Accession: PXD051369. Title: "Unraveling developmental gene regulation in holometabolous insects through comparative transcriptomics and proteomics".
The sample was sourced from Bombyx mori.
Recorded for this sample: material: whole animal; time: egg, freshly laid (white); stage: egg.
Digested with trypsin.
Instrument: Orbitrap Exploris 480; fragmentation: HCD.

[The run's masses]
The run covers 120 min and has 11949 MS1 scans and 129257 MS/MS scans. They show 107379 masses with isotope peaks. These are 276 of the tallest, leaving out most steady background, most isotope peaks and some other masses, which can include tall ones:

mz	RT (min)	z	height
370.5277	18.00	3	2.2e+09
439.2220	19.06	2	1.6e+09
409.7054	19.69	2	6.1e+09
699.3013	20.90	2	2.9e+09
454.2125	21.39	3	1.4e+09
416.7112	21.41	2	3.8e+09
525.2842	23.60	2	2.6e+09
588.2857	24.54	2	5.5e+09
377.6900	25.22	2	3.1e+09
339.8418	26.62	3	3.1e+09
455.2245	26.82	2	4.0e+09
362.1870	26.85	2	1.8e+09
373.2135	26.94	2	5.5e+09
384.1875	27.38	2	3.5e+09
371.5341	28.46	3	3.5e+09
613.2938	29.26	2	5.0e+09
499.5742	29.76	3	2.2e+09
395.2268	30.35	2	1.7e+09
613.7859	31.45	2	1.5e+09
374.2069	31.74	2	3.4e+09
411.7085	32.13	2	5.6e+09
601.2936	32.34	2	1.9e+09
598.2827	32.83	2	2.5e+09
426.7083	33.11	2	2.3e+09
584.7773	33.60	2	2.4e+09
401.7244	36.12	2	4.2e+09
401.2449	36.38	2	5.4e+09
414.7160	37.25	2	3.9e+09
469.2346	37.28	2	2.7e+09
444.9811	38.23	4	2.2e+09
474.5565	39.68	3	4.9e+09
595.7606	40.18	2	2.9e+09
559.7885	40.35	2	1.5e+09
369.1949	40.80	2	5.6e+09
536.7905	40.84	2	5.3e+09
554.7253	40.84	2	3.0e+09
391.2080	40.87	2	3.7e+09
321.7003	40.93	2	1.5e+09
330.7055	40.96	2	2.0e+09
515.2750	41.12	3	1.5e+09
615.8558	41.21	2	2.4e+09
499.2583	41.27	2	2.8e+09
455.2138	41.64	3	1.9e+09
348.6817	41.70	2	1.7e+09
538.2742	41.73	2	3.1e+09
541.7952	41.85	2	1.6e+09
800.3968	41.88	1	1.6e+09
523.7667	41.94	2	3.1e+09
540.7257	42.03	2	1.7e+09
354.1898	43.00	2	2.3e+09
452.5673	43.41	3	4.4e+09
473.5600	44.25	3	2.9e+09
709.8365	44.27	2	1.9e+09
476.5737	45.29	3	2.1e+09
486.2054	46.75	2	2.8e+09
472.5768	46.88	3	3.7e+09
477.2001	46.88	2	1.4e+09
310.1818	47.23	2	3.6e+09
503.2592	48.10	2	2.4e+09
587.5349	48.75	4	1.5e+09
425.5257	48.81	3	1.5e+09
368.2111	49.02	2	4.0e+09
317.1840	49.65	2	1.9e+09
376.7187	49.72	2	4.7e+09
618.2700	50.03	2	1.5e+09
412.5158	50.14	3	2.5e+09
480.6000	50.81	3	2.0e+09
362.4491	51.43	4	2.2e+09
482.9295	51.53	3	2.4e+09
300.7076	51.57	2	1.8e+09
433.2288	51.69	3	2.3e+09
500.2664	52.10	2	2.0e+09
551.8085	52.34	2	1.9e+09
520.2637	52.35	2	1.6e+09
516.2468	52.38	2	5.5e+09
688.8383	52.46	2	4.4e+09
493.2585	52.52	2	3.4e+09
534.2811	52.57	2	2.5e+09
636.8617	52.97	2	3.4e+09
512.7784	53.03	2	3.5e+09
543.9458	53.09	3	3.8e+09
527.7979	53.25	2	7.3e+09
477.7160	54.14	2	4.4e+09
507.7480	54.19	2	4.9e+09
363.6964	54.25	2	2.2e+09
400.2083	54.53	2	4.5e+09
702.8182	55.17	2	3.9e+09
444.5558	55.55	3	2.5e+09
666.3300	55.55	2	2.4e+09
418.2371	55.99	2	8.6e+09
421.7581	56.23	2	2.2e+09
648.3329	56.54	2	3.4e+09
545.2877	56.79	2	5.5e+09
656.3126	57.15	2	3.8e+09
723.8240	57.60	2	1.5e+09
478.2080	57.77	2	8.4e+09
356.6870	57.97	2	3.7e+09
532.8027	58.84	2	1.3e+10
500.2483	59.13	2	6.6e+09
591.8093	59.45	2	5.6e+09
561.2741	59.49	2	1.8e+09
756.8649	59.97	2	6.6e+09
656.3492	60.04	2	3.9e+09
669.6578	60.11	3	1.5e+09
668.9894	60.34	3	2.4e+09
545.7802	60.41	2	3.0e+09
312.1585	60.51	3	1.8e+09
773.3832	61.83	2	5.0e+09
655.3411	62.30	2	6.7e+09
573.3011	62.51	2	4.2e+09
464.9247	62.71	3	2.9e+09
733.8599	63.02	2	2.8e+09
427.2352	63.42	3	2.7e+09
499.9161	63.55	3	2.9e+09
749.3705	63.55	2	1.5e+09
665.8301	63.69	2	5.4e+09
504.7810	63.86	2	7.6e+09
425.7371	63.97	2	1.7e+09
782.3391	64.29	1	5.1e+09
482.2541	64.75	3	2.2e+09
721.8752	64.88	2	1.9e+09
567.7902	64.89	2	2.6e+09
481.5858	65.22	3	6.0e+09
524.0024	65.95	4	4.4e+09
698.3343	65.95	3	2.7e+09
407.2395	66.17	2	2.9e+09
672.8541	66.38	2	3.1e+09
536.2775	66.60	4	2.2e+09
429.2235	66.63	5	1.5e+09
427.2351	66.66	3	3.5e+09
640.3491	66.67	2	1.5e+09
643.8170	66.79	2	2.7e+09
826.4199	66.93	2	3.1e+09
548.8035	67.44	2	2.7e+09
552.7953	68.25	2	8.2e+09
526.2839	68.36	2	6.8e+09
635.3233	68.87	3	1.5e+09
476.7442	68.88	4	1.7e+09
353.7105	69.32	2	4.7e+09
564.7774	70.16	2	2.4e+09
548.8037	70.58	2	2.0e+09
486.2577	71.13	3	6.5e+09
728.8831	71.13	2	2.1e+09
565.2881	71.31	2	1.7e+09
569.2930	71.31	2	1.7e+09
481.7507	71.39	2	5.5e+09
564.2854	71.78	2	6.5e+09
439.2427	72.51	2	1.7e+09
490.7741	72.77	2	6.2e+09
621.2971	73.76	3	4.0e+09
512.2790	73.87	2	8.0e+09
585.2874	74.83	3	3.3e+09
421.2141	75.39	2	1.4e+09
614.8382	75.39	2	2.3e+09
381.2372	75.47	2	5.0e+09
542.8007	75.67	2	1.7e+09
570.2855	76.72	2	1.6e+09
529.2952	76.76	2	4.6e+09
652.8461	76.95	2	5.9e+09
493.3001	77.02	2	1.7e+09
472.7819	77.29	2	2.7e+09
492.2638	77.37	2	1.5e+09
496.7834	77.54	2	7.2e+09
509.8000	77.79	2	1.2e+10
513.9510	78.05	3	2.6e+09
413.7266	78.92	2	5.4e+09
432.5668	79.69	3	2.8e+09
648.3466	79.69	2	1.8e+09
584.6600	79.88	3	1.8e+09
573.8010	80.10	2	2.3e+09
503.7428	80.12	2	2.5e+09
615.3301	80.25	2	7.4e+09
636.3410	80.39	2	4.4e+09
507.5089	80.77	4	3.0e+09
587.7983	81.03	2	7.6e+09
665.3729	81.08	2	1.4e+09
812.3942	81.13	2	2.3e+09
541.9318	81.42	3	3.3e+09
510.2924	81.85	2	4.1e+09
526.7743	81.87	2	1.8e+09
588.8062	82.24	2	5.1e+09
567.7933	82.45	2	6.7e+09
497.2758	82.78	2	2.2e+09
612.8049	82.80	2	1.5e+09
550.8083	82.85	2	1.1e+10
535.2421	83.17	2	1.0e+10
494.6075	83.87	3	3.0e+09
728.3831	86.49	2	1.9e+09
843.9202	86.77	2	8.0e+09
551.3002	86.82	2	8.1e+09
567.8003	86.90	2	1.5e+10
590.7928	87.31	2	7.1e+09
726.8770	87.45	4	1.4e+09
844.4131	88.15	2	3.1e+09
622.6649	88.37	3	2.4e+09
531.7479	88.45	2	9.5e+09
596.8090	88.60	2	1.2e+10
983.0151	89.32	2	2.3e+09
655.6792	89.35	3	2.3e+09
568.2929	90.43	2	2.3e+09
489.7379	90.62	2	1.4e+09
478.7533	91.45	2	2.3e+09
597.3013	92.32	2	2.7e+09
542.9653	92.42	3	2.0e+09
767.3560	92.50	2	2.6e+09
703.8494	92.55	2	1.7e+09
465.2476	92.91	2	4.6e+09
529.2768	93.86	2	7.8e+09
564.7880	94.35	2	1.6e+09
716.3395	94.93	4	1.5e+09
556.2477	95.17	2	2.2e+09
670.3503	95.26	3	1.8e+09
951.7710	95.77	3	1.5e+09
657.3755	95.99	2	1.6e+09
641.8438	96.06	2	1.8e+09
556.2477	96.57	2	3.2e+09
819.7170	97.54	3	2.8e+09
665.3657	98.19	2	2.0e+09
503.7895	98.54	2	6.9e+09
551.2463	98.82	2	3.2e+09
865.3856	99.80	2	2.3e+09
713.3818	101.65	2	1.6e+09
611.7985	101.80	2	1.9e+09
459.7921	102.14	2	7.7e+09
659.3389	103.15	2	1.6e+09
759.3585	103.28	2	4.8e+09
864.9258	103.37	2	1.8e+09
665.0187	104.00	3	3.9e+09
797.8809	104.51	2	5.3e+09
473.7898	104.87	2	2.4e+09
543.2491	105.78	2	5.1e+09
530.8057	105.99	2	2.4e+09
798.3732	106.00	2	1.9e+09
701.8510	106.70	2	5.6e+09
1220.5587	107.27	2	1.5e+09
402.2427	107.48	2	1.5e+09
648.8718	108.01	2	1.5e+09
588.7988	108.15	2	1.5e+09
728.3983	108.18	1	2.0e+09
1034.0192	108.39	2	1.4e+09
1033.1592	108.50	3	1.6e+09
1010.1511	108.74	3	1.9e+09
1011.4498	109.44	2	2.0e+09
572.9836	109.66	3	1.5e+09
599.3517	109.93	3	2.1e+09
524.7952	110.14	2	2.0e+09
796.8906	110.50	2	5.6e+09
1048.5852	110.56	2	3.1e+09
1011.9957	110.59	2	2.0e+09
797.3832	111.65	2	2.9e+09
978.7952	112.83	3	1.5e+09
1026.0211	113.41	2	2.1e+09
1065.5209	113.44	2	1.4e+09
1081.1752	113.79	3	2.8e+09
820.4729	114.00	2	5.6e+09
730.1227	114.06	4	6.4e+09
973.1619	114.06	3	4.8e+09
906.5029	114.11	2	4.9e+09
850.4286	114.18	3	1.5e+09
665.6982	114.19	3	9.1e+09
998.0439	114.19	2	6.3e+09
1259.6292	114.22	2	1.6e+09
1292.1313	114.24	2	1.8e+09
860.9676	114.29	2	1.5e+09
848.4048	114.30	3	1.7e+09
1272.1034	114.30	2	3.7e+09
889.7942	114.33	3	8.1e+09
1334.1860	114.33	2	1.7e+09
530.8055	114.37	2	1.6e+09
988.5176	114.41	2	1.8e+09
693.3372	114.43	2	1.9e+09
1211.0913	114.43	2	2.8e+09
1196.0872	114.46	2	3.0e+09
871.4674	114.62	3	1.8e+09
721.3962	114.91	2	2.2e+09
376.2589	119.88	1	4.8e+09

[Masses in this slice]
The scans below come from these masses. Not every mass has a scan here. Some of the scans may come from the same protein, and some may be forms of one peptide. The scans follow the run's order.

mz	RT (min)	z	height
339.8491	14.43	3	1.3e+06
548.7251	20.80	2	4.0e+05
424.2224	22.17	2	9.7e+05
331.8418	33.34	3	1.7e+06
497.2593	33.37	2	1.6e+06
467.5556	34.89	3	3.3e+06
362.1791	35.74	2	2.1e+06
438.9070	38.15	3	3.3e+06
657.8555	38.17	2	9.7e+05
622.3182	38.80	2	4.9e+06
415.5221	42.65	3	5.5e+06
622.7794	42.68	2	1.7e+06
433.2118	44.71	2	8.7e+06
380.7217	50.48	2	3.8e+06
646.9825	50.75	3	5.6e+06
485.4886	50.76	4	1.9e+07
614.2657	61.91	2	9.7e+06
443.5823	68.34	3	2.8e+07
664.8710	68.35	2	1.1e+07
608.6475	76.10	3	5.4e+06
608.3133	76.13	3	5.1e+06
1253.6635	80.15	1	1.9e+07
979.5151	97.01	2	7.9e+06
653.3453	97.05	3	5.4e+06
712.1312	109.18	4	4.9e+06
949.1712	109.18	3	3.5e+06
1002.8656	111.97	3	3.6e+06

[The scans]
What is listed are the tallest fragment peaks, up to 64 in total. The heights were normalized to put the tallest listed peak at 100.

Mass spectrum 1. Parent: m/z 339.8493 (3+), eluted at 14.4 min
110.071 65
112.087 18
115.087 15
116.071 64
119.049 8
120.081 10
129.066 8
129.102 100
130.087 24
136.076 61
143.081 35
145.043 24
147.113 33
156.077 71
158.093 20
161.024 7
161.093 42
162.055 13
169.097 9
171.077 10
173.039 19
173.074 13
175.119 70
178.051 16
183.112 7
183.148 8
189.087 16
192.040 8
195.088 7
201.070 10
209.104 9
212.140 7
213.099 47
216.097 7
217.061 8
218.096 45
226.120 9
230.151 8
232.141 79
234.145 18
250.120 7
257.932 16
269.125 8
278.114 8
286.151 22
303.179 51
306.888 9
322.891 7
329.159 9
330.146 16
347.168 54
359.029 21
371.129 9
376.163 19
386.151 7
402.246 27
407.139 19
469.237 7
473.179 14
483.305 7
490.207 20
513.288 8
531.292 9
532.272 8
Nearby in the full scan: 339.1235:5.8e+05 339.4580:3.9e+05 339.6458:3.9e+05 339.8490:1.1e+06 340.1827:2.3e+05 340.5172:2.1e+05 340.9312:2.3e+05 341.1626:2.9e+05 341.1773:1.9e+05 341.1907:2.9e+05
Putative peptide: TKQEEVQR
Confidence in the match: high
Protein: Moesin/ezrin/radixin homolog 1 (A0A8R1WN82)
Fragment ions: 175.12 [y1] | 303.18 [y2] | 402.25 [y3] | 286.15 [y2-NH3] | 158.09 [y1-NH3] | 112.09 [immonium R-NH3] | 531.29 [y4] | 513.29 [y4-H2O] | 230.15 [b2] | 469.24 [b4-H2O] | 212.14 [b2-H2O]

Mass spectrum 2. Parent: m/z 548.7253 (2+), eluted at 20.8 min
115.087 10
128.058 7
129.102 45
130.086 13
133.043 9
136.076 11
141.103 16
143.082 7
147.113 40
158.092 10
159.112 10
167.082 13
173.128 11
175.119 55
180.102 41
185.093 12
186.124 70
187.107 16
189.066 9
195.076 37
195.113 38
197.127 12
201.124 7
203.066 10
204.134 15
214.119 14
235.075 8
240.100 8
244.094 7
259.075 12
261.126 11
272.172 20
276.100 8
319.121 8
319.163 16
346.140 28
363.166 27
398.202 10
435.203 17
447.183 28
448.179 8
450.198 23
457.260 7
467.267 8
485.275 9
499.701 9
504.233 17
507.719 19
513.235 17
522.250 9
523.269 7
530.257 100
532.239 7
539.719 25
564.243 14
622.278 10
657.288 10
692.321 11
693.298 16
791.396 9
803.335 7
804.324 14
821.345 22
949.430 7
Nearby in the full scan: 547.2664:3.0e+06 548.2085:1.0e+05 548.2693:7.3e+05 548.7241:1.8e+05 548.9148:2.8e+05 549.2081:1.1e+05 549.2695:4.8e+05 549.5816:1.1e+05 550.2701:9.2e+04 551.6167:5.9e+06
Putative peptide: QM(ox)QEEMER
Confidence in the match: very high
Protein: Moesin/ezrin/radixin homolog 1 (A0A8R1WN82)
Fragment ions: 175.12 [y1] | 539.72 [prec-H2O²⁺] | 821.35 [y6] | 435.20 [y3] | 693.30 [y5] | 564.24 [y4] | 804.32 [y6-NH3] | 259.08 [b2-NH3] | 158.09 [y1-NH3] | 276.10 [b2] | 803.34 [y6-H2O]

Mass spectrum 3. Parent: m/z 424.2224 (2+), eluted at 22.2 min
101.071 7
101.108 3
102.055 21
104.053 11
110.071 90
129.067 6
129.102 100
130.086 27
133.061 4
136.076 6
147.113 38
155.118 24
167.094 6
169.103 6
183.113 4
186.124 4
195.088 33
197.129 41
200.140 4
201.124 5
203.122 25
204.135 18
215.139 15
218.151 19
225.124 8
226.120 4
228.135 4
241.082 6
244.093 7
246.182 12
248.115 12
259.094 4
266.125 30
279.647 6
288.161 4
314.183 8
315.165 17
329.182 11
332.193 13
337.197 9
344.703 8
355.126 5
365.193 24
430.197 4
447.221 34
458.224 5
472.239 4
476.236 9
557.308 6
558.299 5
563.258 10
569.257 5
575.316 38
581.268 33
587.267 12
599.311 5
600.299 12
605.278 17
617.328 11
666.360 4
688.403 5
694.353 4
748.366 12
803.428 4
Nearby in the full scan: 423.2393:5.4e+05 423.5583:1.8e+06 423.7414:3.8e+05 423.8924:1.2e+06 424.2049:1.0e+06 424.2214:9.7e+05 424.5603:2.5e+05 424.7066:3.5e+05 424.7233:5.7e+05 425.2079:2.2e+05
Putative peptide: VMQQDVK
Confidence in the match: very high
Protein: Moesin/ezrin/radixin homolog 1 (A0A8R1WN82)
Fragment ions: 129.10 [y1-H2O] | 147.11 [y1] | 130.09 [y1-NH3] | 203.12 [a2] | 748.37 [y6] | 246.18 [y2] | 600.30 [y5-NH3] | 617.33 [y5] | 104.05 [immonium M] | 101.07 [immonium Q] | 599.31 [y5-H2O] | 472.24 [y4-NH3] | 101.11 [immonium K]
Further peaks fit a co-eluting peptide: HGAVTDIKDQGK [z=3] - 195.09 [b2] | 204.14 [y2] | 266.13 [b3] | 332.19 [y3] | 365.19 [b4] | 447.22 [y4] | 575.32 [y5] | 581.27 [b6] | 688.40 [y6] | 694.35 [b7] | 803.43 [y7]

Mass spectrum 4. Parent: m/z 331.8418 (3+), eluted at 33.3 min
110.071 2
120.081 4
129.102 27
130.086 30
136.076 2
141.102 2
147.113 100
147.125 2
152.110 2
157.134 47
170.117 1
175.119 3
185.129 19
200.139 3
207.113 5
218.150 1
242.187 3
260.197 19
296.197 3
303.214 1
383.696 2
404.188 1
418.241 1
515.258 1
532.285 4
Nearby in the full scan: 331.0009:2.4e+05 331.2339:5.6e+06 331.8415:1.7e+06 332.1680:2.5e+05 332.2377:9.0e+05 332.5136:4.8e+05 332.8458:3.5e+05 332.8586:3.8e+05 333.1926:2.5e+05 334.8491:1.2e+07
Putative peptide: NISFNDRK
Confidence in the match: very high
Protein: Moesin/ezrin/radixin homolog 1 (A0A8R1WN82)
Fragment ions: 147.11 [y1] | 130.09 [y1-NH3] | 129.10 [y1-H2O] | 120.08 [immonium F] | 532.29 [y4] | 200.14 [a2] | 383.70 [y6²⁺] | 152.11 [y2²⁺] | 515.26 [y4-NH3] | 303.21 [y2] | 418.24 [y3]

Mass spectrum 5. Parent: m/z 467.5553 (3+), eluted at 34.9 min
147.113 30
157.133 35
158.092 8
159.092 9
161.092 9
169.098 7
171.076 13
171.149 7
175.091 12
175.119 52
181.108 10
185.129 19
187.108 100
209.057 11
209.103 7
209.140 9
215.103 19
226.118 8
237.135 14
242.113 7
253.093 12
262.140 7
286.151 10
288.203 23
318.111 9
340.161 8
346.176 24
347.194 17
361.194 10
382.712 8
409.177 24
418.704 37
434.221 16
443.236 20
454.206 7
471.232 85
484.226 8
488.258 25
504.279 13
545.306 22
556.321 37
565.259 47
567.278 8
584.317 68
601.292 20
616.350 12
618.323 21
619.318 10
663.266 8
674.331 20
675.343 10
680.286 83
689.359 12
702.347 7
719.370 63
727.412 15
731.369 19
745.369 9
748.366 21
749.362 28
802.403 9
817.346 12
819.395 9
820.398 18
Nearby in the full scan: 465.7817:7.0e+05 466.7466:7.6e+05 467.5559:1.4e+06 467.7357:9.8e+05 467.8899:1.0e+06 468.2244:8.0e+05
Putative peptide: RQGELHDMMQR
Confidence in the match: very high
Protein: Moesin/ezrin/radixin homolog 1 (A0A8R1WN82)
Fragment ions: 471.23 [b4] | 680.29 [y5] | 584.32 [b5] | 175.12 [y1] | 565.26 [y4] | 556.32 [a5] | 418.70 [b7²⁺] | 409.18 [y6²⁺] | 443.24 [a4] | 434.22 [y3] | 817.35 [y6] | 361.19 [b6²⁺] | 286.15 [y2-NH3] | 484.23 [b8²⁺] | 158.09 [y1-NH3] | 663.27 [y5-NH3] | 454.21 [b4-NH3] | 209.10 [y3-NH3²⁺]

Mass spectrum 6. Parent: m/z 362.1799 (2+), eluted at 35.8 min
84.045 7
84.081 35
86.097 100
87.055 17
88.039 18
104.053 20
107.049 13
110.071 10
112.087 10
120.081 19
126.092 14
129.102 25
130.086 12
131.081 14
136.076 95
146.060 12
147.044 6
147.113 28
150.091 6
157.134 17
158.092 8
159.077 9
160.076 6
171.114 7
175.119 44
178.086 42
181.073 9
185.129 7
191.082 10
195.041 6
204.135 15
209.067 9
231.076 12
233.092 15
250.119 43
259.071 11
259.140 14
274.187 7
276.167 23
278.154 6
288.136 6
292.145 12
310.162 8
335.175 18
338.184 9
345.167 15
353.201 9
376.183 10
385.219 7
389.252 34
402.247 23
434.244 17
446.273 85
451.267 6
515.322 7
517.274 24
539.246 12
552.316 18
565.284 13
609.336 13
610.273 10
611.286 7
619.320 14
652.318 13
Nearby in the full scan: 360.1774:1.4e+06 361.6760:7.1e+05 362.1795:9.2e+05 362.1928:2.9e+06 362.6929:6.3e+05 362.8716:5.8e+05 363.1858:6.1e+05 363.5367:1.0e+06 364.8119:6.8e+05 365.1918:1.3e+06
Putative peptide: ASMVGMK
Confidence in the match: high
Protein: Cytosol aminopeptidase domain-containing protein (A0A8R2M479)
Fragment ions: 84.08 [immonium K-NH3] | 147.11 [y1] | 129.10 [y1-H2O] | 104.05 [immonium M] | 335.18 [y3] | 434.24 [y4] | 131.08 [a2] | 652.32 [y6] | 565.28 [y5] | 130.09 [y1-NH3] | 159.08 [b2] | 278.15 [y2]

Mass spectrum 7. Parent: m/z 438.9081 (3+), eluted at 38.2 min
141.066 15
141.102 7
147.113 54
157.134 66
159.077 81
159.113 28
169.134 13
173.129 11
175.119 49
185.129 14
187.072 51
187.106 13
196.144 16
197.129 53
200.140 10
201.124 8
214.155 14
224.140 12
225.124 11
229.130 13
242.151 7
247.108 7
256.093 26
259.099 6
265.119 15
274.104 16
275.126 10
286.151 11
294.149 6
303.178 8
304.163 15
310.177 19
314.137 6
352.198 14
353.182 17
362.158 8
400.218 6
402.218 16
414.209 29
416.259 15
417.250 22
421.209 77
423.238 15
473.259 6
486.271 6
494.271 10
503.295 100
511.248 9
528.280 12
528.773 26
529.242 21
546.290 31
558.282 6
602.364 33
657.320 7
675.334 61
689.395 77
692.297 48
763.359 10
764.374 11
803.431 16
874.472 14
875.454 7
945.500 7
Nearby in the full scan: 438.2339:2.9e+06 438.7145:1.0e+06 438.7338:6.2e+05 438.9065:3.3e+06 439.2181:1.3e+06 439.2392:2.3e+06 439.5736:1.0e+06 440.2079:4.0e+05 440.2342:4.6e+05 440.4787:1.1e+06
Putative peptide: QLQAAKEELER
Confidence in the match: high
Protein: Moesin/ezrin/radixin homolog 1 (A0A8R1WN82)
Fragment ions: 675.33 [y5] | 175.12 [y1] | 546.29 [y4] | 528.77 [y9-NH3²⁺] | 417.25 [y3] | 353.18 [b3-NH3] | 803.43 [y6] | 402.22 [y6²⁺] | 423.24 [b4-H2O] | 304.16 [y2] | 214.16 [a2] | 874.47 [y7] | 352.20 [b3-H2O] | 528.28 [y4-H2O] | 224.14 [b2-H2O] | 286.15 [y2-H2O] | 225.12 [b2-NH3] | 494.27 [b5-H2O] | 657.32 [y5-H2O] | 945.50 [y8] | 242.15 [b2] | 400.22 [y3-NH3] | 473.26 [y8²⁺]

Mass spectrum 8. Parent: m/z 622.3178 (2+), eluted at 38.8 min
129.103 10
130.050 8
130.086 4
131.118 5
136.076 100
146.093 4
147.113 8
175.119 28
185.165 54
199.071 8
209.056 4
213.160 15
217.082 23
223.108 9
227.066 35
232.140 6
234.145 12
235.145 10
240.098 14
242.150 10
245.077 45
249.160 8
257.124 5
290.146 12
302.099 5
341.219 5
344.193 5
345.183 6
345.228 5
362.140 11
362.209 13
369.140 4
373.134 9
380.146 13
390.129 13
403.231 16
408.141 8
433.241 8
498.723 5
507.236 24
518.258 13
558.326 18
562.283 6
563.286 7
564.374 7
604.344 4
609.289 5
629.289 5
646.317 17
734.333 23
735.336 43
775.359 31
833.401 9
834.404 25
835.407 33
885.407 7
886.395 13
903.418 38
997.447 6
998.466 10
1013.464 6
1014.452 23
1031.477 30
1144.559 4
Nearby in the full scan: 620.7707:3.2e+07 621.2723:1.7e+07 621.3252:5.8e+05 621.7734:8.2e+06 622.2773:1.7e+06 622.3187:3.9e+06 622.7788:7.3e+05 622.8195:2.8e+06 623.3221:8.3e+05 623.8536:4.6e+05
Putative peptide: VLQQEQDIDR
Confidence in the match: very high
Protein: Syntaxin-18 (A0A8R1WLV4)
Fragment ions: 185.17 [a2] | 903.42 [y7] | 775.36 [y6] | 1031.48 [y8] | 175.12 [y1] | 507.24 [y8-H2O²⁺] | 1014.45 [y8-NH3] | 646.32 [y5] | 403.23 [y3] | 213.16 [b2] | 886.40 [y7-NH3] | 518.26 [y4] | 290.15 [y2] | 373.13 [int(EQD)] | 885.41 [y7-H2O] | 1013.46 [y8-H2O] | 341.22 [b3] | 629.29 [y5-NH3] | 1144.56 [y9]

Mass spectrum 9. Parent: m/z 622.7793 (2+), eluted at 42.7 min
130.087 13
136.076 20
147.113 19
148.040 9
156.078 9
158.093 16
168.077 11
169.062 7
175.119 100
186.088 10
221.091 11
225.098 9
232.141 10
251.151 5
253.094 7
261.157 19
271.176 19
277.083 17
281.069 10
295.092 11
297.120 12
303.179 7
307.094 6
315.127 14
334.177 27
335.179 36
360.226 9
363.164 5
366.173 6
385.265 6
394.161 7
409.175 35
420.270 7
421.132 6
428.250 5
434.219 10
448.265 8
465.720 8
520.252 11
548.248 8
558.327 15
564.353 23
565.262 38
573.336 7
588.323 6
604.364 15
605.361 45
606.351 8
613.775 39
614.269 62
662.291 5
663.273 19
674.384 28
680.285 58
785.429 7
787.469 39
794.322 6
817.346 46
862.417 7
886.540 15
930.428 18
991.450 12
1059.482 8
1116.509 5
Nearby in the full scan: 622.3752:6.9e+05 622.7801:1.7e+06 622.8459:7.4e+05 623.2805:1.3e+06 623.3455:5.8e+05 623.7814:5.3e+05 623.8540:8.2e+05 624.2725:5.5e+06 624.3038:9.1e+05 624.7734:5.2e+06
Relative to scan 5, the neutral mass is about 156.10 Da lighter. Shared peaks include scan 5's y1, y3, y5, y6 and y6²⁺. Moved by the same mass: that scan's b4 to 315.13 (b3 here).
Putative peptide: QGELHDMMQR
Confidence in the match: very high
Protein: Moesin/ezrin/radixin homolog 1 (A0A8R1WN82)
Fragment ions: 175.12 [y1] | 614.27 [prec-NH3²⁺] | 680.29 [y5] | 817.35 [y6] | 613.78 [prec-H2O²⁺] | 409.18 [y6²⁺] | 663.27 [b6-NH3] | 930.43 [y7] | 158.09 [a2] | 315.13 [b3] | 297.12 [b3-H2O] | 168.08 [b2-H2O] | 186.09 [b2] | 434.22 [y3] | 225.10 [int(HD-CO)] | 548.25 [b5-NH3] | 465.72 [y7²⁺] | 1059.48 [y8] | 253.09 [int(HD)] | 169.06 [b2-NH3] | 303.18 [y2] | 794.32 [b7-NH3] | 1116.51 [y9] | 662.29 [b6-H2O] | 251.15 [int(LH)]

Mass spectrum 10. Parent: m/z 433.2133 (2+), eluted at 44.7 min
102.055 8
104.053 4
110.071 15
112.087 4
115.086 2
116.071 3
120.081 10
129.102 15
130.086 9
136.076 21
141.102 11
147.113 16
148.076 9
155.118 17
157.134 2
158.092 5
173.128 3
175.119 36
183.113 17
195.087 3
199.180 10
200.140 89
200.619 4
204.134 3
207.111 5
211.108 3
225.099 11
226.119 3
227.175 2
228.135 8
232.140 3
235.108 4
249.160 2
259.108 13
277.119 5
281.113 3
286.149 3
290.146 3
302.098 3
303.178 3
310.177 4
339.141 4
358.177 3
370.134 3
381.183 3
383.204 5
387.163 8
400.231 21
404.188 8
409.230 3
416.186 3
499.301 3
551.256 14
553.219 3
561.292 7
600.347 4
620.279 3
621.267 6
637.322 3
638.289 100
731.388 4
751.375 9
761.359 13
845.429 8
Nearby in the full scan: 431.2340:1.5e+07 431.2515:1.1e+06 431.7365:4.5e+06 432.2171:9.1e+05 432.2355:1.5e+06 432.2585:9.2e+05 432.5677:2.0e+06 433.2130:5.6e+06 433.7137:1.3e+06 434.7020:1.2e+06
Compared with scan 4, this peptide measures about 128.09 Da lighter. Shifted by that mass: scan 4's y2 to 175.12 (y1 here), y3 to 290.15 (y2 here), y4 to 404.19 (y3 here).
Putative peptide: NISFNDR
Confidence in the match: very high
Protein: Moesin/ezrin/radixin homolog 1 (A0A8R1WN82)
Fragment ions: 638.29 [y5] | 200.14 [a2] | 175.12 [y1] | 551.26 [y4] | 120.08 [immonium F] | 751.38 [y6] | 228.14 [b2] | 404.19 [y3] | 387.16 [y3-NH3] | 621.27 [y5-NH3] | 207.11 [int(SF-CO)] | 158.09 [y1-NH3] | 235.11 [int(SF)] | 112.09 [immonium R-NH3] | 290.15 [y2] | 211.11 [b2-NH3] | 620.28 [y5-H2O]

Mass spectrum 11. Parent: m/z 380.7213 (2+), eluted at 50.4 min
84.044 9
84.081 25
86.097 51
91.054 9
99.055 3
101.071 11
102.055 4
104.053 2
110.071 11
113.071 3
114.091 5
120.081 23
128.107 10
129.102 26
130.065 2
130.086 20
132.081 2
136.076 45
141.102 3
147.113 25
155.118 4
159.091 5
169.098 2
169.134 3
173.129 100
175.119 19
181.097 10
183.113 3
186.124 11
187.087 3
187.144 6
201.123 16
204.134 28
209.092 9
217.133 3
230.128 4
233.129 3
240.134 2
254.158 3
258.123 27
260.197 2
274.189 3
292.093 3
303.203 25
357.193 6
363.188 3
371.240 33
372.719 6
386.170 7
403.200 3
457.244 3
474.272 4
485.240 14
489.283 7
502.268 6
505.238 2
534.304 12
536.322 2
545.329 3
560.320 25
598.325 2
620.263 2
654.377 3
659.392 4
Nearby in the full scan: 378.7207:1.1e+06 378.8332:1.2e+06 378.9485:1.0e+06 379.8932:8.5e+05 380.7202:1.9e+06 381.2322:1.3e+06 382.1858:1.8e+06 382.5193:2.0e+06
Putative peptide: TVAWVGK
Confidence in the match: very high
Protein: Cytosol aminopeptidase domain-containing protein (A0A8R2M479)
Fragment ions: 173.13 [a2] | 204.13 [y2] | 129.10 [y1-H2O] | 560.32 [y5] | 303.20 [y3] | 84.08 [immonium K-NH3] | 147.11 [y1] | 130.09 [y1-NH3] | 201.12 [b2] | 186.12 [y2-H2O] | 489.28 [y4] | 357.19 [int(VAW)] | 159.09 [immonium W] | 659.39 [y6] | 183.11 [b2-H2O]

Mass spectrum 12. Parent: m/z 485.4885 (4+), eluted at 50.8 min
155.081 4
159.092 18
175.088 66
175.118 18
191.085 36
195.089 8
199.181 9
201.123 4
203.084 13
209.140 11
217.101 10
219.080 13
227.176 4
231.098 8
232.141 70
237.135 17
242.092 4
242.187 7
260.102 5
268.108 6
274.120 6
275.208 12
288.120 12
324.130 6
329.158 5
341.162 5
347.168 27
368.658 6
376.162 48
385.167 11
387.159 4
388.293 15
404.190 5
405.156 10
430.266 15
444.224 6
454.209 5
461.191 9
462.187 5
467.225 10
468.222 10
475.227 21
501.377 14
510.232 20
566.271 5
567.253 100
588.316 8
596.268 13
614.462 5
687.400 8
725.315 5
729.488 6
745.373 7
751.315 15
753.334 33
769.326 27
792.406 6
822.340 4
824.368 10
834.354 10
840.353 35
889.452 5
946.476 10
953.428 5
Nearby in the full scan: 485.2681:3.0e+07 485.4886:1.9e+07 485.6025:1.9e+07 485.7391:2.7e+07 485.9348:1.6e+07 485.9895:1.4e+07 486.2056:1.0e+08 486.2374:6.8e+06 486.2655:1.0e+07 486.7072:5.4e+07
Putative peptide: HGEHNPALHGPGFLANDR
Confidence in the match: high
Protein: Moesin/ezrin/radixin homolog 1 (A0A8R1WN82)
Fragment ions: 475.23 [y4] | 175.12 [y1] | 288.12 [b5²⁺] | 946.48 [y9] | 461.19 [b4] | 588.32 [y5] | 231.10 [b4²⁺] | 195.09 [b2] | 792.41 [y7] | 324.13 [b3] | 889.45 [y8] | 404.19 [y3] | 725.32 [b7-H2O] | 387.16 [y3-NH3]

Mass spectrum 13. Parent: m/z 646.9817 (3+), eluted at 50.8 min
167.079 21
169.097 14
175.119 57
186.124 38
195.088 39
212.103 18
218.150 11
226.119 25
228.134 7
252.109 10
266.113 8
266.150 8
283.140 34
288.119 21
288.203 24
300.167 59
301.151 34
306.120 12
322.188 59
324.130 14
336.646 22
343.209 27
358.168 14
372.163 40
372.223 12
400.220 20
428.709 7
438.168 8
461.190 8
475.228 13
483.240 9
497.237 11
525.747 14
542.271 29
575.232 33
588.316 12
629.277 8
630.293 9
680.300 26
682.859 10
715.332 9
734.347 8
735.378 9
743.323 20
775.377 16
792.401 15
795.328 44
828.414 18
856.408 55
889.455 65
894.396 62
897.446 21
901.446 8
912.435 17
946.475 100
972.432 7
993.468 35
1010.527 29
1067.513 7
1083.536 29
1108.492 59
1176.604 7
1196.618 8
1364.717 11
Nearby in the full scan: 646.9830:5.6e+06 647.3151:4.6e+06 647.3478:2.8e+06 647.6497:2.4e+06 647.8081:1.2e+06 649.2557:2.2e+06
Same neutral mass as scan 12, at another charge and at about the same time. Shared peaks include that scan's b4, b5²⁺, y1, y4, y5, y7, y8 and y9.
Putative peptide: HGEHNPALHGPGFLANDR
Confidence in the match: very high
Protein: Moesin/ezrin/radixin homolog 1 (A0A8R1WN82)
Fragment ions: 946.48 [y9] | 889.46 [y8] | 322.19 [int(ALH)] | 175.12 [y1] | 856.41 [b8] | 372.16 [b7²⁺] | 195.09 [b2] | 993.47 [b9] | 283.14 [int(NPA)] | 575.23 [b5] | 1083.54 [y10] | 542.27 [y10²⁺] | 336.65 [b6²⁺] | 288.12 [b5²⁺] | 743.32 [b7] | 828.41 [a8] | 212.10 [int(NP)] | 775.38 [y7-NH3] | 792.40 [y7] | 525.75 [b10²⁺] | 169.10 [int(PA)] | 324.13 [b3] | 475.23 [y4] | 588.32 [y5] | 306.12 [b3-H2O] | 1364.72 [y13] | 497.24 [b9²⁺] | 252.11 [int(HN)] | 682.86 [y13²⁺] | 715.33 [a7] | 735.38 [y6] | 901.45 [y17²⁺] | 461.19 [b4] | 1196.62 [y11] | 428.71 [b8²⁺]

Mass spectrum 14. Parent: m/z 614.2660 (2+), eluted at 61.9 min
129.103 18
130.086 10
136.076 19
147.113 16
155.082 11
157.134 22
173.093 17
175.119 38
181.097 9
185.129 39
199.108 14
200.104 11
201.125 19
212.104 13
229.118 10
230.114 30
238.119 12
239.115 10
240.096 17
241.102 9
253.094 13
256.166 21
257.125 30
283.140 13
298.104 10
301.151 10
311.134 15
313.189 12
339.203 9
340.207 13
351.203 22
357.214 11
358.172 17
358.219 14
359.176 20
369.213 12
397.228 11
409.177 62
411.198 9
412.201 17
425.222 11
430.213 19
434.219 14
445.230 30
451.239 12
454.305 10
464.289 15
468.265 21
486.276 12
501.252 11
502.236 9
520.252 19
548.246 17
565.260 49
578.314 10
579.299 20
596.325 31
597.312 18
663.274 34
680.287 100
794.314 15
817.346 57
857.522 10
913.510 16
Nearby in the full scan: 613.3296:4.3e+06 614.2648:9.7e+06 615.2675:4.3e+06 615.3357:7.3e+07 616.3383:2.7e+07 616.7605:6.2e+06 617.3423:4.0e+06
Compared with scan 9, this peptide measures about 17.03 Da lighter. Recurring here: that scan's y1, y3, y5, y6 and y6²⁺. Shifted by that mass: that scan's b3 to 298.10.
Putative peptide: (pyro)-QGELHDMMQR
Confidence in the match: very high
Protein: Moesin/ezrin/radixin homolog 1 (A0A8R1WN82)
Fragment ions: 680.29 [y5] | 409.18 [y6²⁺] | 817.35 [y6] | 565.26 [y4] | 175.12 [y1] | 663.27 [b6] | 520.25 [a5] | 548.25 [b5] | 794.31 [b7] | 434.22 [y3] | 298.10 [b3]

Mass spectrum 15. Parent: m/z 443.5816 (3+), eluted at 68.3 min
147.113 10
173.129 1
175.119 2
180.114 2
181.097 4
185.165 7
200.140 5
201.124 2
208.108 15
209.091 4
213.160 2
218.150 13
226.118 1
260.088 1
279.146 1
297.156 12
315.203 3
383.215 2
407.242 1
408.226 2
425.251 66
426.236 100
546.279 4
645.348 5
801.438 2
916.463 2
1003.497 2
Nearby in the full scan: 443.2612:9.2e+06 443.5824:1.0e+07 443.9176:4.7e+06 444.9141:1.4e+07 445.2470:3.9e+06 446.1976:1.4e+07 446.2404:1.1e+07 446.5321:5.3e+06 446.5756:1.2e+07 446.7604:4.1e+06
Putative peptide: LVLSDGVVYAHR
Confidence in the match: high
Protein: Cytosol aminopeptidase domain-containing protein (A0A8R2M479)
Fragment ions: 185.17 [a2] | 645.35 [y5] | 546.28 [y4] | 175.12 [y1] | 213.16 [b2] | 1003.50 [y9] | 383.22 [y3] | 801.44 [y7] | 916.46 [y8]

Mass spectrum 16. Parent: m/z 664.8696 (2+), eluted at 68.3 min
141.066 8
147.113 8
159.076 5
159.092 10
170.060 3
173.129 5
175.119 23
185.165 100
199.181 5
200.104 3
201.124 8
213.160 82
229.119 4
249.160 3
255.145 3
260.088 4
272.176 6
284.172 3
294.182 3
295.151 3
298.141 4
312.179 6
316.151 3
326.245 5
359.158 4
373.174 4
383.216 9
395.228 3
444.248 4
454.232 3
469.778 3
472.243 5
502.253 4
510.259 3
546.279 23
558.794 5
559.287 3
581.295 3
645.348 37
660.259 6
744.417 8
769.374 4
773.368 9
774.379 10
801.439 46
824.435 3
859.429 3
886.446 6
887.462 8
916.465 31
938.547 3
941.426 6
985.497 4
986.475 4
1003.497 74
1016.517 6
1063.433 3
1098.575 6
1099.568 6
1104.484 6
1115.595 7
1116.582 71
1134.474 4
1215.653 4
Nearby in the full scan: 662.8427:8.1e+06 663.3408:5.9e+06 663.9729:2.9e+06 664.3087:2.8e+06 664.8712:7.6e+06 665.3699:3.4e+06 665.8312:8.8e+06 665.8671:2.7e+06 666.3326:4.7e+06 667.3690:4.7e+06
Same neutral mass as scan 15, at another charge and at about the same time. The peaks in common include scan 15's b2, y1, y3, y4, y5, y7, y8 and y9.
Putative peptide: LVLSDGVVYAHR
Confidence in the match: very high
Protein: Cytosol aminopeptidase domain-containing protein (A0A8R2M479)
Fragment ions: 185.17 [a2] | 213.16 [b2] | 1003.50 [y9] | 1116.58 [y10] | 801.44 [y7] | 645.35 [y5] | 916.47 [y8] | 546.28 [y4] | 175.12 [y1] | 383.22 [y3] | 201.12 [int(LS)] | 744.42 [y6] | 312.18 [y2] | 1098.58 [y10-H2O] | 326.25 [b3] | 558.79 [y10²⁺] | 173.13 [int(LS-CO)] | 502.25 [y9²⁺] | 986.48 [y9-NH3] | 373.17 [int(LSDG)] | 359.16 [int(SDGV)] | 1215.65 [y11] | 260.09 [int(SDG)] | 298.14 [int(LSD-H2O)] | 316.15 [int(LSD)] | 295.15 [y2-NH3]
Further peaks fit a co-eluting peptide: IIYGDSTADTFK [z=2] - 147.11 [y1] | 294.18 [y2] | 395.23 [y3] | 510.26 [y4] | 581.30 [y5] | 769.37 [y7] | 941.43 [y9] | 1104.48 [y10]

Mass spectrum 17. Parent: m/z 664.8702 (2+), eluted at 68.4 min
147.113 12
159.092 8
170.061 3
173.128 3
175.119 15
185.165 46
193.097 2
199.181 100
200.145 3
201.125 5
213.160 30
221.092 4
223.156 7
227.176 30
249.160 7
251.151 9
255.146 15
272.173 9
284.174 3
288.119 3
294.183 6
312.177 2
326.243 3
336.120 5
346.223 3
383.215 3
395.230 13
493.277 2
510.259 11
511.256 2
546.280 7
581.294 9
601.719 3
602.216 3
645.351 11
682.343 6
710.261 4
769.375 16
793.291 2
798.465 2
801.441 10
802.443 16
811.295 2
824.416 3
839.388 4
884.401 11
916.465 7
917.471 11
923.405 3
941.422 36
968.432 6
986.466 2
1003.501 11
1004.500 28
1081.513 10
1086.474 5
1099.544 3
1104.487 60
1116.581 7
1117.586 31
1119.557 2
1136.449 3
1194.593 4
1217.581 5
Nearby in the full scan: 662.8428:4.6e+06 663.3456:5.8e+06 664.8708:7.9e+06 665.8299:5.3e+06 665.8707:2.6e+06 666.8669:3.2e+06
The same precursor as scan 16 and at about the same time. Recurring here: that scan's y2, y3, y4, y5, y7, y8, y9 and y10.
Putative peptide: LVLSDGVVYAHR
Confidence in the match: very high
Protein: Cytosol aminopeptidase domain-containing protein (A0A8R2M479)
Fragment ions: 185.17 [a2] | 213.16 [b2] | 175.12 [y1] | 645.35 [y5] | 1003.50 [y9] | 801.44 [y7] | 546.28 [y4] | 1116.58 [y10] | 916.47 [y8] | 383.22 [y3] | 326.24 [b3] | 1099.54 [y10-NH3] | 986.47 [y9-NH3] | 312.18 [y2]
Further peaks fit a co-eluting peptide: IIYGDSTADTFK [z=2] - 147.11 [y1] | 227.18 [b2] | 294.18 [y2] | 395.23 [y3] | 510.26 [y4] | 581.29 [y5] | 682.34 [y6] | 769.38 [y7] | 884.40 [y8] | 941.42 [y9] | 1104.49 [y10]

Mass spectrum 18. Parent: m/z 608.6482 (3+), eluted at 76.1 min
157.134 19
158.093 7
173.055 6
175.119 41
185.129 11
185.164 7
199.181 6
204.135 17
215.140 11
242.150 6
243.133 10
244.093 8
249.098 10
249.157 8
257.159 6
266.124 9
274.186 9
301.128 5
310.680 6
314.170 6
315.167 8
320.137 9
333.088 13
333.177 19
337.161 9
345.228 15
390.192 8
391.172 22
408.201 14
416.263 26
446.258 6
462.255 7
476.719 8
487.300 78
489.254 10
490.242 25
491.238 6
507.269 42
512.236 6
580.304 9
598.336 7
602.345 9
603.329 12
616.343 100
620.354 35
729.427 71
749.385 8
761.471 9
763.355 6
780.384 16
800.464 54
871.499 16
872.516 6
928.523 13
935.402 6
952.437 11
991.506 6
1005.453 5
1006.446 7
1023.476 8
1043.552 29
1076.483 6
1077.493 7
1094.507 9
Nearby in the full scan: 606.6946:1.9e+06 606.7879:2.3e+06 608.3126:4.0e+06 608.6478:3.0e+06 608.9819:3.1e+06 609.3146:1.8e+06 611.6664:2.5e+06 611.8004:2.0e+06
Putative peptide: QHAAVLC(cam)N(deam)GAALEAAAVR as its M+1 isotope
Confidence in the match: high
Protein: Cytosol aminopeptidase domain-containing protein (A0A8R2M479)
Fragment ions: 616.34 [y6] | 487.30 [y5] | 729.43 [y7] | 800.46 [y8] | 507.27 [b5] | 175.12 [y1] | 620.35 [b6] | 1043.55 [y11] | 416.26 [y4] | 490.24 [b5-NH3] | 391.17 [b4-NH3] | 157.13 [int(AL-CO)] | 871.50 [y9] | 780.38 [b7] | 345.23 [y3] | 408.20 [b4] | 333.09 [int(C(cam)N(deam)G)] | 928.52 [y10] | 603.33 [b6-NH3] | 952.44 [b9] | 215.14 [int(LE-CO)] | 185.13 [int(AL)] | 243.13 [int(LE)] | 489.25 [b5-H2O] | 249.10 [b2-NH3] | 266.12 [b2] | 337.16 [b3] | 602.35 [b6-H2O] | 320.14 [b3-NH3] | 274.19 [y2] | 1094.51 [b11] | 390.19 [b4-H2O] | 1023.48 [b10] | 476.72 [b9²⁺] | 244.09 [int(N(deam)GA)] | 598.34 [y6-H2O] | 158.09 [y1-NH3] | 1006.45 [b10-NH3] | 242.15 [int(AAV)] | 310.68 [b6²⁺] | 763.36 [b7-NH3] | 173.06 [int(N(deam)G)] | 512.24 [b10²⁺] | 935.40 [b9-NH3] | 314.17 [int(ALE)] | 257.16 [y2-NH3] | 1005.45 [b10-H2O]

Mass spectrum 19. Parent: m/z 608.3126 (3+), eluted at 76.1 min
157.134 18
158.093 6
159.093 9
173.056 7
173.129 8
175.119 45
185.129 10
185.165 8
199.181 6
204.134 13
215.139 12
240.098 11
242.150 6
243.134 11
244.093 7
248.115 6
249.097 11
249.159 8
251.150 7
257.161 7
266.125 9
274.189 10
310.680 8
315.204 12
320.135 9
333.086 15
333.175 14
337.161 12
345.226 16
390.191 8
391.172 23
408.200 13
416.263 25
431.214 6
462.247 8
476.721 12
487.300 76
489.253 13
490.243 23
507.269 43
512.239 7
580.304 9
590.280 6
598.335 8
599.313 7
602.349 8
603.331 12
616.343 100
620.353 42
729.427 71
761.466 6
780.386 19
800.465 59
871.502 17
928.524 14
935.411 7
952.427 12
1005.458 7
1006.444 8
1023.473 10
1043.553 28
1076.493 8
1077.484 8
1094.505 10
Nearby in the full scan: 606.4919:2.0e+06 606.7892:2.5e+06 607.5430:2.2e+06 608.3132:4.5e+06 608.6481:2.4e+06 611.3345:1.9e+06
Putative peptide: QHAAVLC(cam)N(deam)GAALEAAAVR
Confidence in the match: very high
Protein: Cytosol aminopeptidase domain-containing protein (A0A8R2M479)
Fragment ions: 616.34 [y6] | 487.30 [y5] | 729.43 [y7] | 800.47 [y8] | 175.12 [y1] | 507.27 [b5] | 620.35 [b6] | 1043.55 [y11] | 416.26 [y4] | 391.17 [b4-NH3] | 490.24 [b5-NH3] | 780.39 [b7] | 157.13 [int(AL-CO)] | 871.50 [y9] | 345.23 [y3] | 333.09 [int(C(cam)N(deam)G)] | 928.52 [y10] | 408.20 [b4] | 952.43 [b9] | 603.33 [b6-NH3] | 337.16 [b3] | 215.14 [int(LE-CO)] | 476.72 [b9²⁺] | 249.10 [b2-NH3] | 243.13 [int(LE)] | 1094.51 [b11] | 185.13 [int(AL)] | 274.19 [y2] | 1023.47 [b10] | 320.14 [b3-NH3] | 266.13 [b2] | 1077.48 [b11-NH3] | 1076.49 [b11-H2O] | 598.34 [y6-H2O] | 1006.44 [b10-NH3] | 390.19 [b4-H2O] | 310.68 [b6²⁺] | 173.06 [int(N(deam)G)] | 599.31 [y6-NH3] | 512.24 [b10²⁺] | 257.16 [y2-NH3] | 935.41 [b9-NH3] | 1005.46 [b10-H2O] | 244.09 [int(N(deam)GA)] | 248.12 [b2-H2O] | 158.09 [y1-NH3] | 242.15 [int(AAV)]

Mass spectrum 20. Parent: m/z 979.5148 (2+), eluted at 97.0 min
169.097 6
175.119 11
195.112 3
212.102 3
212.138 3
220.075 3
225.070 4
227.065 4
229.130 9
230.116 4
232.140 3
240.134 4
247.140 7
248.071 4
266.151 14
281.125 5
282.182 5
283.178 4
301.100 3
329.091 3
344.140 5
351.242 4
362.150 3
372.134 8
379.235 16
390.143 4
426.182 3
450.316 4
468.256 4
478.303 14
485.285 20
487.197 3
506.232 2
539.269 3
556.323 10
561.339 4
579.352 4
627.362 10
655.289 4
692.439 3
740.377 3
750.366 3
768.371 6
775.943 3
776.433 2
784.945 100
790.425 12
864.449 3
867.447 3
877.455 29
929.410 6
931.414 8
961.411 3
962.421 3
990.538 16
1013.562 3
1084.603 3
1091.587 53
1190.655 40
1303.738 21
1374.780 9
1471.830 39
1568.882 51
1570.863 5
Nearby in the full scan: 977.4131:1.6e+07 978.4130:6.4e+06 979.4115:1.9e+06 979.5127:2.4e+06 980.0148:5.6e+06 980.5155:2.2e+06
Putative peptide: AASC(cam)PPALVTLSYAAPAAAR
Confidence in the match: very high
Protein: Cytosol aminopeptidase domain-containing protein (A0A8R2M479)
Fragment ions: 784.95 [y16²⁺] | 1091.59 [y11] | 1568.88 [y16] | 1190.66 [y12] | 1471.83 [y15] | 877.46 [y9] | 1303.74 [y13] | 485.29 [y5] | 990.54 [y10] | 379.24 [int(PPAL)] | 478.30 [int(PPALV)] | 266.15 [int(PPA)] | 790.43 [y8] | 175.12 [y1] | 556.32 [y6] | 627.36 [y7] | 229.13 [y2-NH3] | 1374.78 [y14] | 372.13 [b4-H2O] | 768.37 [b8] | 169.10 [int(PA)] | 282.18 [int(PAL)] | 468.26 [y5-NH3] | 230.12 [b3] | 655.29 [b7] | 240.13 [int(AAP)] | 579.35 [int(PPALVT)] | 390.14 [b4] | 248.07 [int(SC(cam))] | 487.20 [b5] | 750.37 [b8-H2O] | 362.15 [a4] | 212.10 [b3-H2O] | 775.94 [y16-H2O²⁺] | 195.11 [int(PP)] | 867.45 [b9] | 426.18 [int(C(cam)PPA)] | 220.08 [int(SC(cam)-CO)] | 740.38 [a8] | 776.43 [y16-NH3²⁺]

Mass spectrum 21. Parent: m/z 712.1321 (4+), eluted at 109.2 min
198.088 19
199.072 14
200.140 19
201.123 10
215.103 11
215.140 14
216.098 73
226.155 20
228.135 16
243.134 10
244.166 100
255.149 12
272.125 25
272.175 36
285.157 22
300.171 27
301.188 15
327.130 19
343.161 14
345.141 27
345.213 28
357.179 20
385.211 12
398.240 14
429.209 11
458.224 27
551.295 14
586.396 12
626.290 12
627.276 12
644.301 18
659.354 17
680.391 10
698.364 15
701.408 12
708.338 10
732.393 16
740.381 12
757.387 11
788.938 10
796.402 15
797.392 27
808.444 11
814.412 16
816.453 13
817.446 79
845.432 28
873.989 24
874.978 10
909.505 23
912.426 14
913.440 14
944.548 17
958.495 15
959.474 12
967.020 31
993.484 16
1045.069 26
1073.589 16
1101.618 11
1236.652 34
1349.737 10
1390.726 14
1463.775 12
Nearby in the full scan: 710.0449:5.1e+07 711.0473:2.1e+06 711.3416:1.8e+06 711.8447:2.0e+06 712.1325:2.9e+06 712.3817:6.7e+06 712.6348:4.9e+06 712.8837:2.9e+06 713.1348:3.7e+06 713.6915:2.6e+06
Putative peptide: NTELWLGVDALGLNIYEKDDKLTPK
Confidence in the match: very high
Protein: Moesin/ezrin/radixin homolog 1 (A0A8R1WN82)
Fragment ions: 244.17 [y2] | 817.45 [y14²⁺] | 216.10 [b2] | 272.18 [int(LW-CO)] | 1236.65 [y10] | 967.02 [y17²⁺] | 345.21 [y3] | 345.14 [b3] | 797.39 [b7-NH3] | 458.22 [b4] | 300.17 [int(LW)] | 1045.07 [y19²⁺] | 272.13 [int(GVD)] | 873.99 [y15²⁺] | 909.51 [y16²⁺] | 285.16 [int(GLN)] | 357.18 [int(DALG)] | 226.16 [y2-H2O] | 198.09 [b2-H2O] | 200.14 [int(LN-CO)] | 327.13 [b3-H2O] | 644.30 [b5] | 944.55 [y8] | 814.41 [b7] | 228.14 [int(LN)] | 732.39 [y12²⁺] | 1073.59 [y9] | 796.40 [b7-H2O] | 958.50 [y17-NH3²⁺] | 398.24 [int(LGLN)] | 343.16 [int(GVDA)] | 215.14 [int(LT)] | 199.07 [b2-NH3] | 816.45 [y7] | 1463.78 [y12] | 385.21 [int(LGVD)] | 627.28 [b5-NH3] | 586.40 [y5] | 626.29 [b5-H2O] | 757.39 [b6] | 808.44 [y14-H2O²⁺] | 215.10 [int(VD)] | 1101.62 [y20²⁺] | 243.13 [int(EL)] | 788.94 [y13²⁺] | 1349.74 [y11]

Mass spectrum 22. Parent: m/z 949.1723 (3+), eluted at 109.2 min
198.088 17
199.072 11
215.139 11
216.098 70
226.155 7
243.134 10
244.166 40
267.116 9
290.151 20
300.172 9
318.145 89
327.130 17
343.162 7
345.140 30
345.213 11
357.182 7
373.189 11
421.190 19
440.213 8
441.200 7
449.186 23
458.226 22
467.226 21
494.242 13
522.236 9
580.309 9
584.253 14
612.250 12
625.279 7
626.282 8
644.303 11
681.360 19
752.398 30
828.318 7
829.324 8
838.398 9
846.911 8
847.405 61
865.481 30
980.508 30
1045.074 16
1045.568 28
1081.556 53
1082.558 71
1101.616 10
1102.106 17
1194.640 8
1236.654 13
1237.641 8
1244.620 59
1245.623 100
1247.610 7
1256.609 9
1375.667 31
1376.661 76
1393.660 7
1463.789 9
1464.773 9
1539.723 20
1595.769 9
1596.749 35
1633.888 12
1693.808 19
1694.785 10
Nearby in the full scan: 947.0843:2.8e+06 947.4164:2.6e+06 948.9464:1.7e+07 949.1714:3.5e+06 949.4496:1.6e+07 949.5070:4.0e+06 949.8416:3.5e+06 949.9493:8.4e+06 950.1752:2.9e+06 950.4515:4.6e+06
The same neutral mass as scan 21, in a different charge state and at about the same time. The peaks in common include that scan's b4, b5, y2, y3, y10, y12, y19²⁺ and y20²⁺.
Putative peptide: NTELWLGVDALGLNIYEKDDKLTPK
Confidence in the match: high
Protein: Moesin/ezrin/radixin homolog 1 (A0A8R1WN82)
Fragment ions: 216.10 [b2] | 244.17 [y2] | 345.14 [b3] | 865.48 [y15-NH3²⁺] | 1045.57 [y19²⁺ M+1] | 458.23 [b4] | 198.09 [b2-H2O] | 327.13 [b3-H2O] | 1045.07 [y19²⁺] | 1236.65 [y10] | 1633.89 [y14] | 345.21 [y3] | 199.07 [b2-NH3] | 644.30 [b5] | 1101.62 [y20²⁺] | 1463.79 [y12] | 1194.64 [y21²⁺] | 440.21 [b4-H2O] | 626.28 [b5-H2O] | 226.16 [y2-H2O] | 441.20 [b4-NH3] | 343.16 [int(GVDA)]

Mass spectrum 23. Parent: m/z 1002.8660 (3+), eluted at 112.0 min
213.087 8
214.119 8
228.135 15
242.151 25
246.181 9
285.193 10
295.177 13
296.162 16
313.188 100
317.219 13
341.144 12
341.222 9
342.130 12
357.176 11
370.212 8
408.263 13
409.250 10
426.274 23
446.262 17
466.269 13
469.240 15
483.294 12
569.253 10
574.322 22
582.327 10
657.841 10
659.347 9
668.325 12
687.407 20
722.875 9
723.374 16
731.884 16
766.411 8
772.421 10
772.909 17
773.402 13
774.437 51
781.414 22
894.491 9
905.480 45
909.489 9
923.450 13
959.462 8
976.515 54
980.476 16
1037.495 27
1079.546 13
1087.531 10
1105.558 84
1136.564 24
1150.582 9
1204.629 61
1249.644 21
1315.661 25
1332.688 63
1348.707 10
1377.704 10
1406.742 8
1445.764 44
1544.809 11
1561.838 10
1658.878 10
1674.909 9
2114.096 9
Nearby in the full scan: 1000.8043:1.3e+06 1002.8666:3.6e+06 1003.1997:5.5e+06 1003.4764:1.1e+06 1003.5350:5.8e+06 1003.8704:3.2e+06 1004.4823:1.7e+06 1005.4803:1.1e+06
Putative peptide: QALLGPDAKPDELNVIQVEAMSLQEAVK
Confidence in the match: very high
Protein: Nucleoplasmin isoform 2 (692956, Q2F5N9)
Fragment ions: 313.19 [b3] | 1105.56 [y10] | 1332.69 [y12] | 1204.63 [y11] | 976.52 [y9] | 774.44 [y7] | 905.48 [y8] | 1445.76 [y13] | 242.15 [int(IQ)] | 1315.66 [y12-NH3] | 426.27 [b4] | 574.32 [y5] | 781.41 [b15²⁺] | 687.41 [y6] | 446.26 [y4] | 731.88 [b14²⁺] | 723.37 [b14-H2O²⁺ M+1] | 296.16 [b3-NH3] | 228.14 [int(LN)] | 408.26 [b4-H2O] | 317.22 [y3] | 295.18 [b3-H2O] | 466.27 [b5-NH3] | 342.13 [int(PDE)] | 341.14 [int(GPDA)] | 668.33 [int(PDELNV)] | 483.29 [b5] | 357.18 [int(ELN)] | 1348.71 [b13] | 285.19 [a3] | 409.25 [b4-NH3] | 1561.84 [b15] | 1658.88 [y15] | 657.84 [y12-H2O²⁺] | 772.42 [b15-H2O²⁺] | 246.18 [y2] | 722.88 [b14-H2O²⁺] | 341.22 [int(VIQ)] | 1674.91 [b16] | 766.41 [b8] | 213.09 [int(PD)] | 214.12 [int(NV)]

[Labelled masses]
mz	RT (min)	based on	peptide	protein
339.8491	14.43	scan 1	TKQEEVQR	Moesin/ezrin/radixin homolog 1 (A0A8R1WN82)
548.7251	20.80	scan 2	QM(ox)QEEMER	Moesin/ezrin/radixin homolog 1 (A0A8R1WN82)
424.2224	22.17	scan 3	VMQQDVK	Moesin/ezrin/radixin homolog 1 (A0A8R1WN82)
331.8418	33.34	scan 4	NISFNDRK	Moesin/ezrin/radixin homolog 1 (A0A8R1WN82)
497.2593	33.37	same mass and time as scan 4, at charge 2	NISFNDRK	Moesin/ezrin/radixin homolog 1 (A0A8R1WN82)
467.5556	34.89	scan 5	RQGELHDMMQR	Moesin/ezrin/radixin homolog 1 (A0A8R1WN82)
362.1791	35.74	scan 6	ASMVGMK	Cytosol aminopeptidase domain-containing protein (A0A8R2M479)
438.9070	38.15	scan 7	QLQAAKEELER	Moesin/ezrin/radixin homolog 1 (A0A8R1WN82)
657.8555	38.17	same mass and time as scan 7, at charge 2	QLQAAKEELER	Moesin/ezrin/radixin homolog 1 (A0A8R1WN82)
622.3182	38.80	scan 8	VLQQEQDIDR	Syntaxin-18 (A0A8R1WLV4)
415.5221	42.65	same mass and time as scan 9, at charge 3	QGELHDMMQR	Moesin/ezrin/radixin homolog 1 (A0A8R1WN82)
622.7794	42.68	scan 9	QGELHDMMQR	Moesin/ezrin/radixin homolog 1 (A0A8R1WN82)
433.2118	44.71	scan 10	NISFNDR	Moesin/ezrin/radixin homolog 1 (A0A8R1WN82)
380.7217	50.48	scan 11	TVAWVGK	Cytosol aminopeptidase domain-containing protein (A0A8R2M479)
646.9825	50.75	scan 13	HGEHNPALHGPGFLANDR	Moesin/ezrin/radixin homolog 1 (A0A8R1WN82)
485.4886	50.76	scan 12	HGEHNPALHGPGFLANDR	Moesin/ezrin/radixin homolog 1 (A0A8R1WN82)
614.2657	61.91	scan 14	(pyro)-QGELHDMMQR	Moesin/ezrin/radixin homolog 1 (A0A8R1WN82)
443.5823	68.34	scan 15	LVLSDGVVYAHR	Cytosol aminopeptidase domain-containing protein (A0A8R2M479)
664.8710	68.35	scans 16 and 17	LVLSDGVVYAHR	Cytosol aminopeptidase domain-containing protein (A0A8R2M479)
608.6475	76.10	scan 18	QHAAVLC(cam)N(deam)GAALEAAAVR as its M+1 isotope	Cytosol aminopeptidase domain-containing protein (A0A8R2M479)
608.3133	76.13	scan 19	QHAAVLC(cam)N(deam)GAALEAAAVR	Cytosol aminopeptidase domain-containing protein (A0A8R2M479)
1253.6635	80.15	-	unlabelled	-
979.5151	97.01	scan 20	AASC(cam)PPALVTLSYAAPAAAR	Cytosol aminopeptidase domain-containing protein (A0A8R2M479)
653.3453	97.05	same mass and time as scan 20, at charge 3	AASC(cam)PPALVTLSYAAPAAAR	Cytosol aminopeptidase domain-containing protein (A0A8R2M479)
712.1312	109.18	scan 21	NTELWLGVDALGLNIYEKDDKLTPK	Moesin/ezrin/radixin homolog 1 (A0A8R1WN82)
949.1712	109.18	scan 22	NTELWLGVDALGLNIYEKDDKLTPK	Moesin/ezrin/radixin homolog 1 (A0A8R1WN82)
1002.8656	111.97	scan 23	QALLGPDAKPDELNVIQVEAMSLQEAVK	Nucleoplasmin isoform 2 (Q2F5N9)

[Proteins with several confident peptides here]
- Scans 1, 2, 3, 4, 5, 7, 9, 10, 12, 13, 14, 21 and 22: 10 peptides of Moesin/ezrin/radixin homolog 1 (A0A8R1WN82). These scans cover residues 68-74, 137-154, 216-240, 250-257, 349-356, 377-398 and 419-426 of its 574 residues.
- Scans 6, 11, 15, 16, 17, 18, 19 and 20: 5 peptides of Cytosol aminopeptidase domain-containing protein (A0A8R2M479). These scans cover residues 275-301, 316-322, 388-399 and 423-440 of its 546 residues.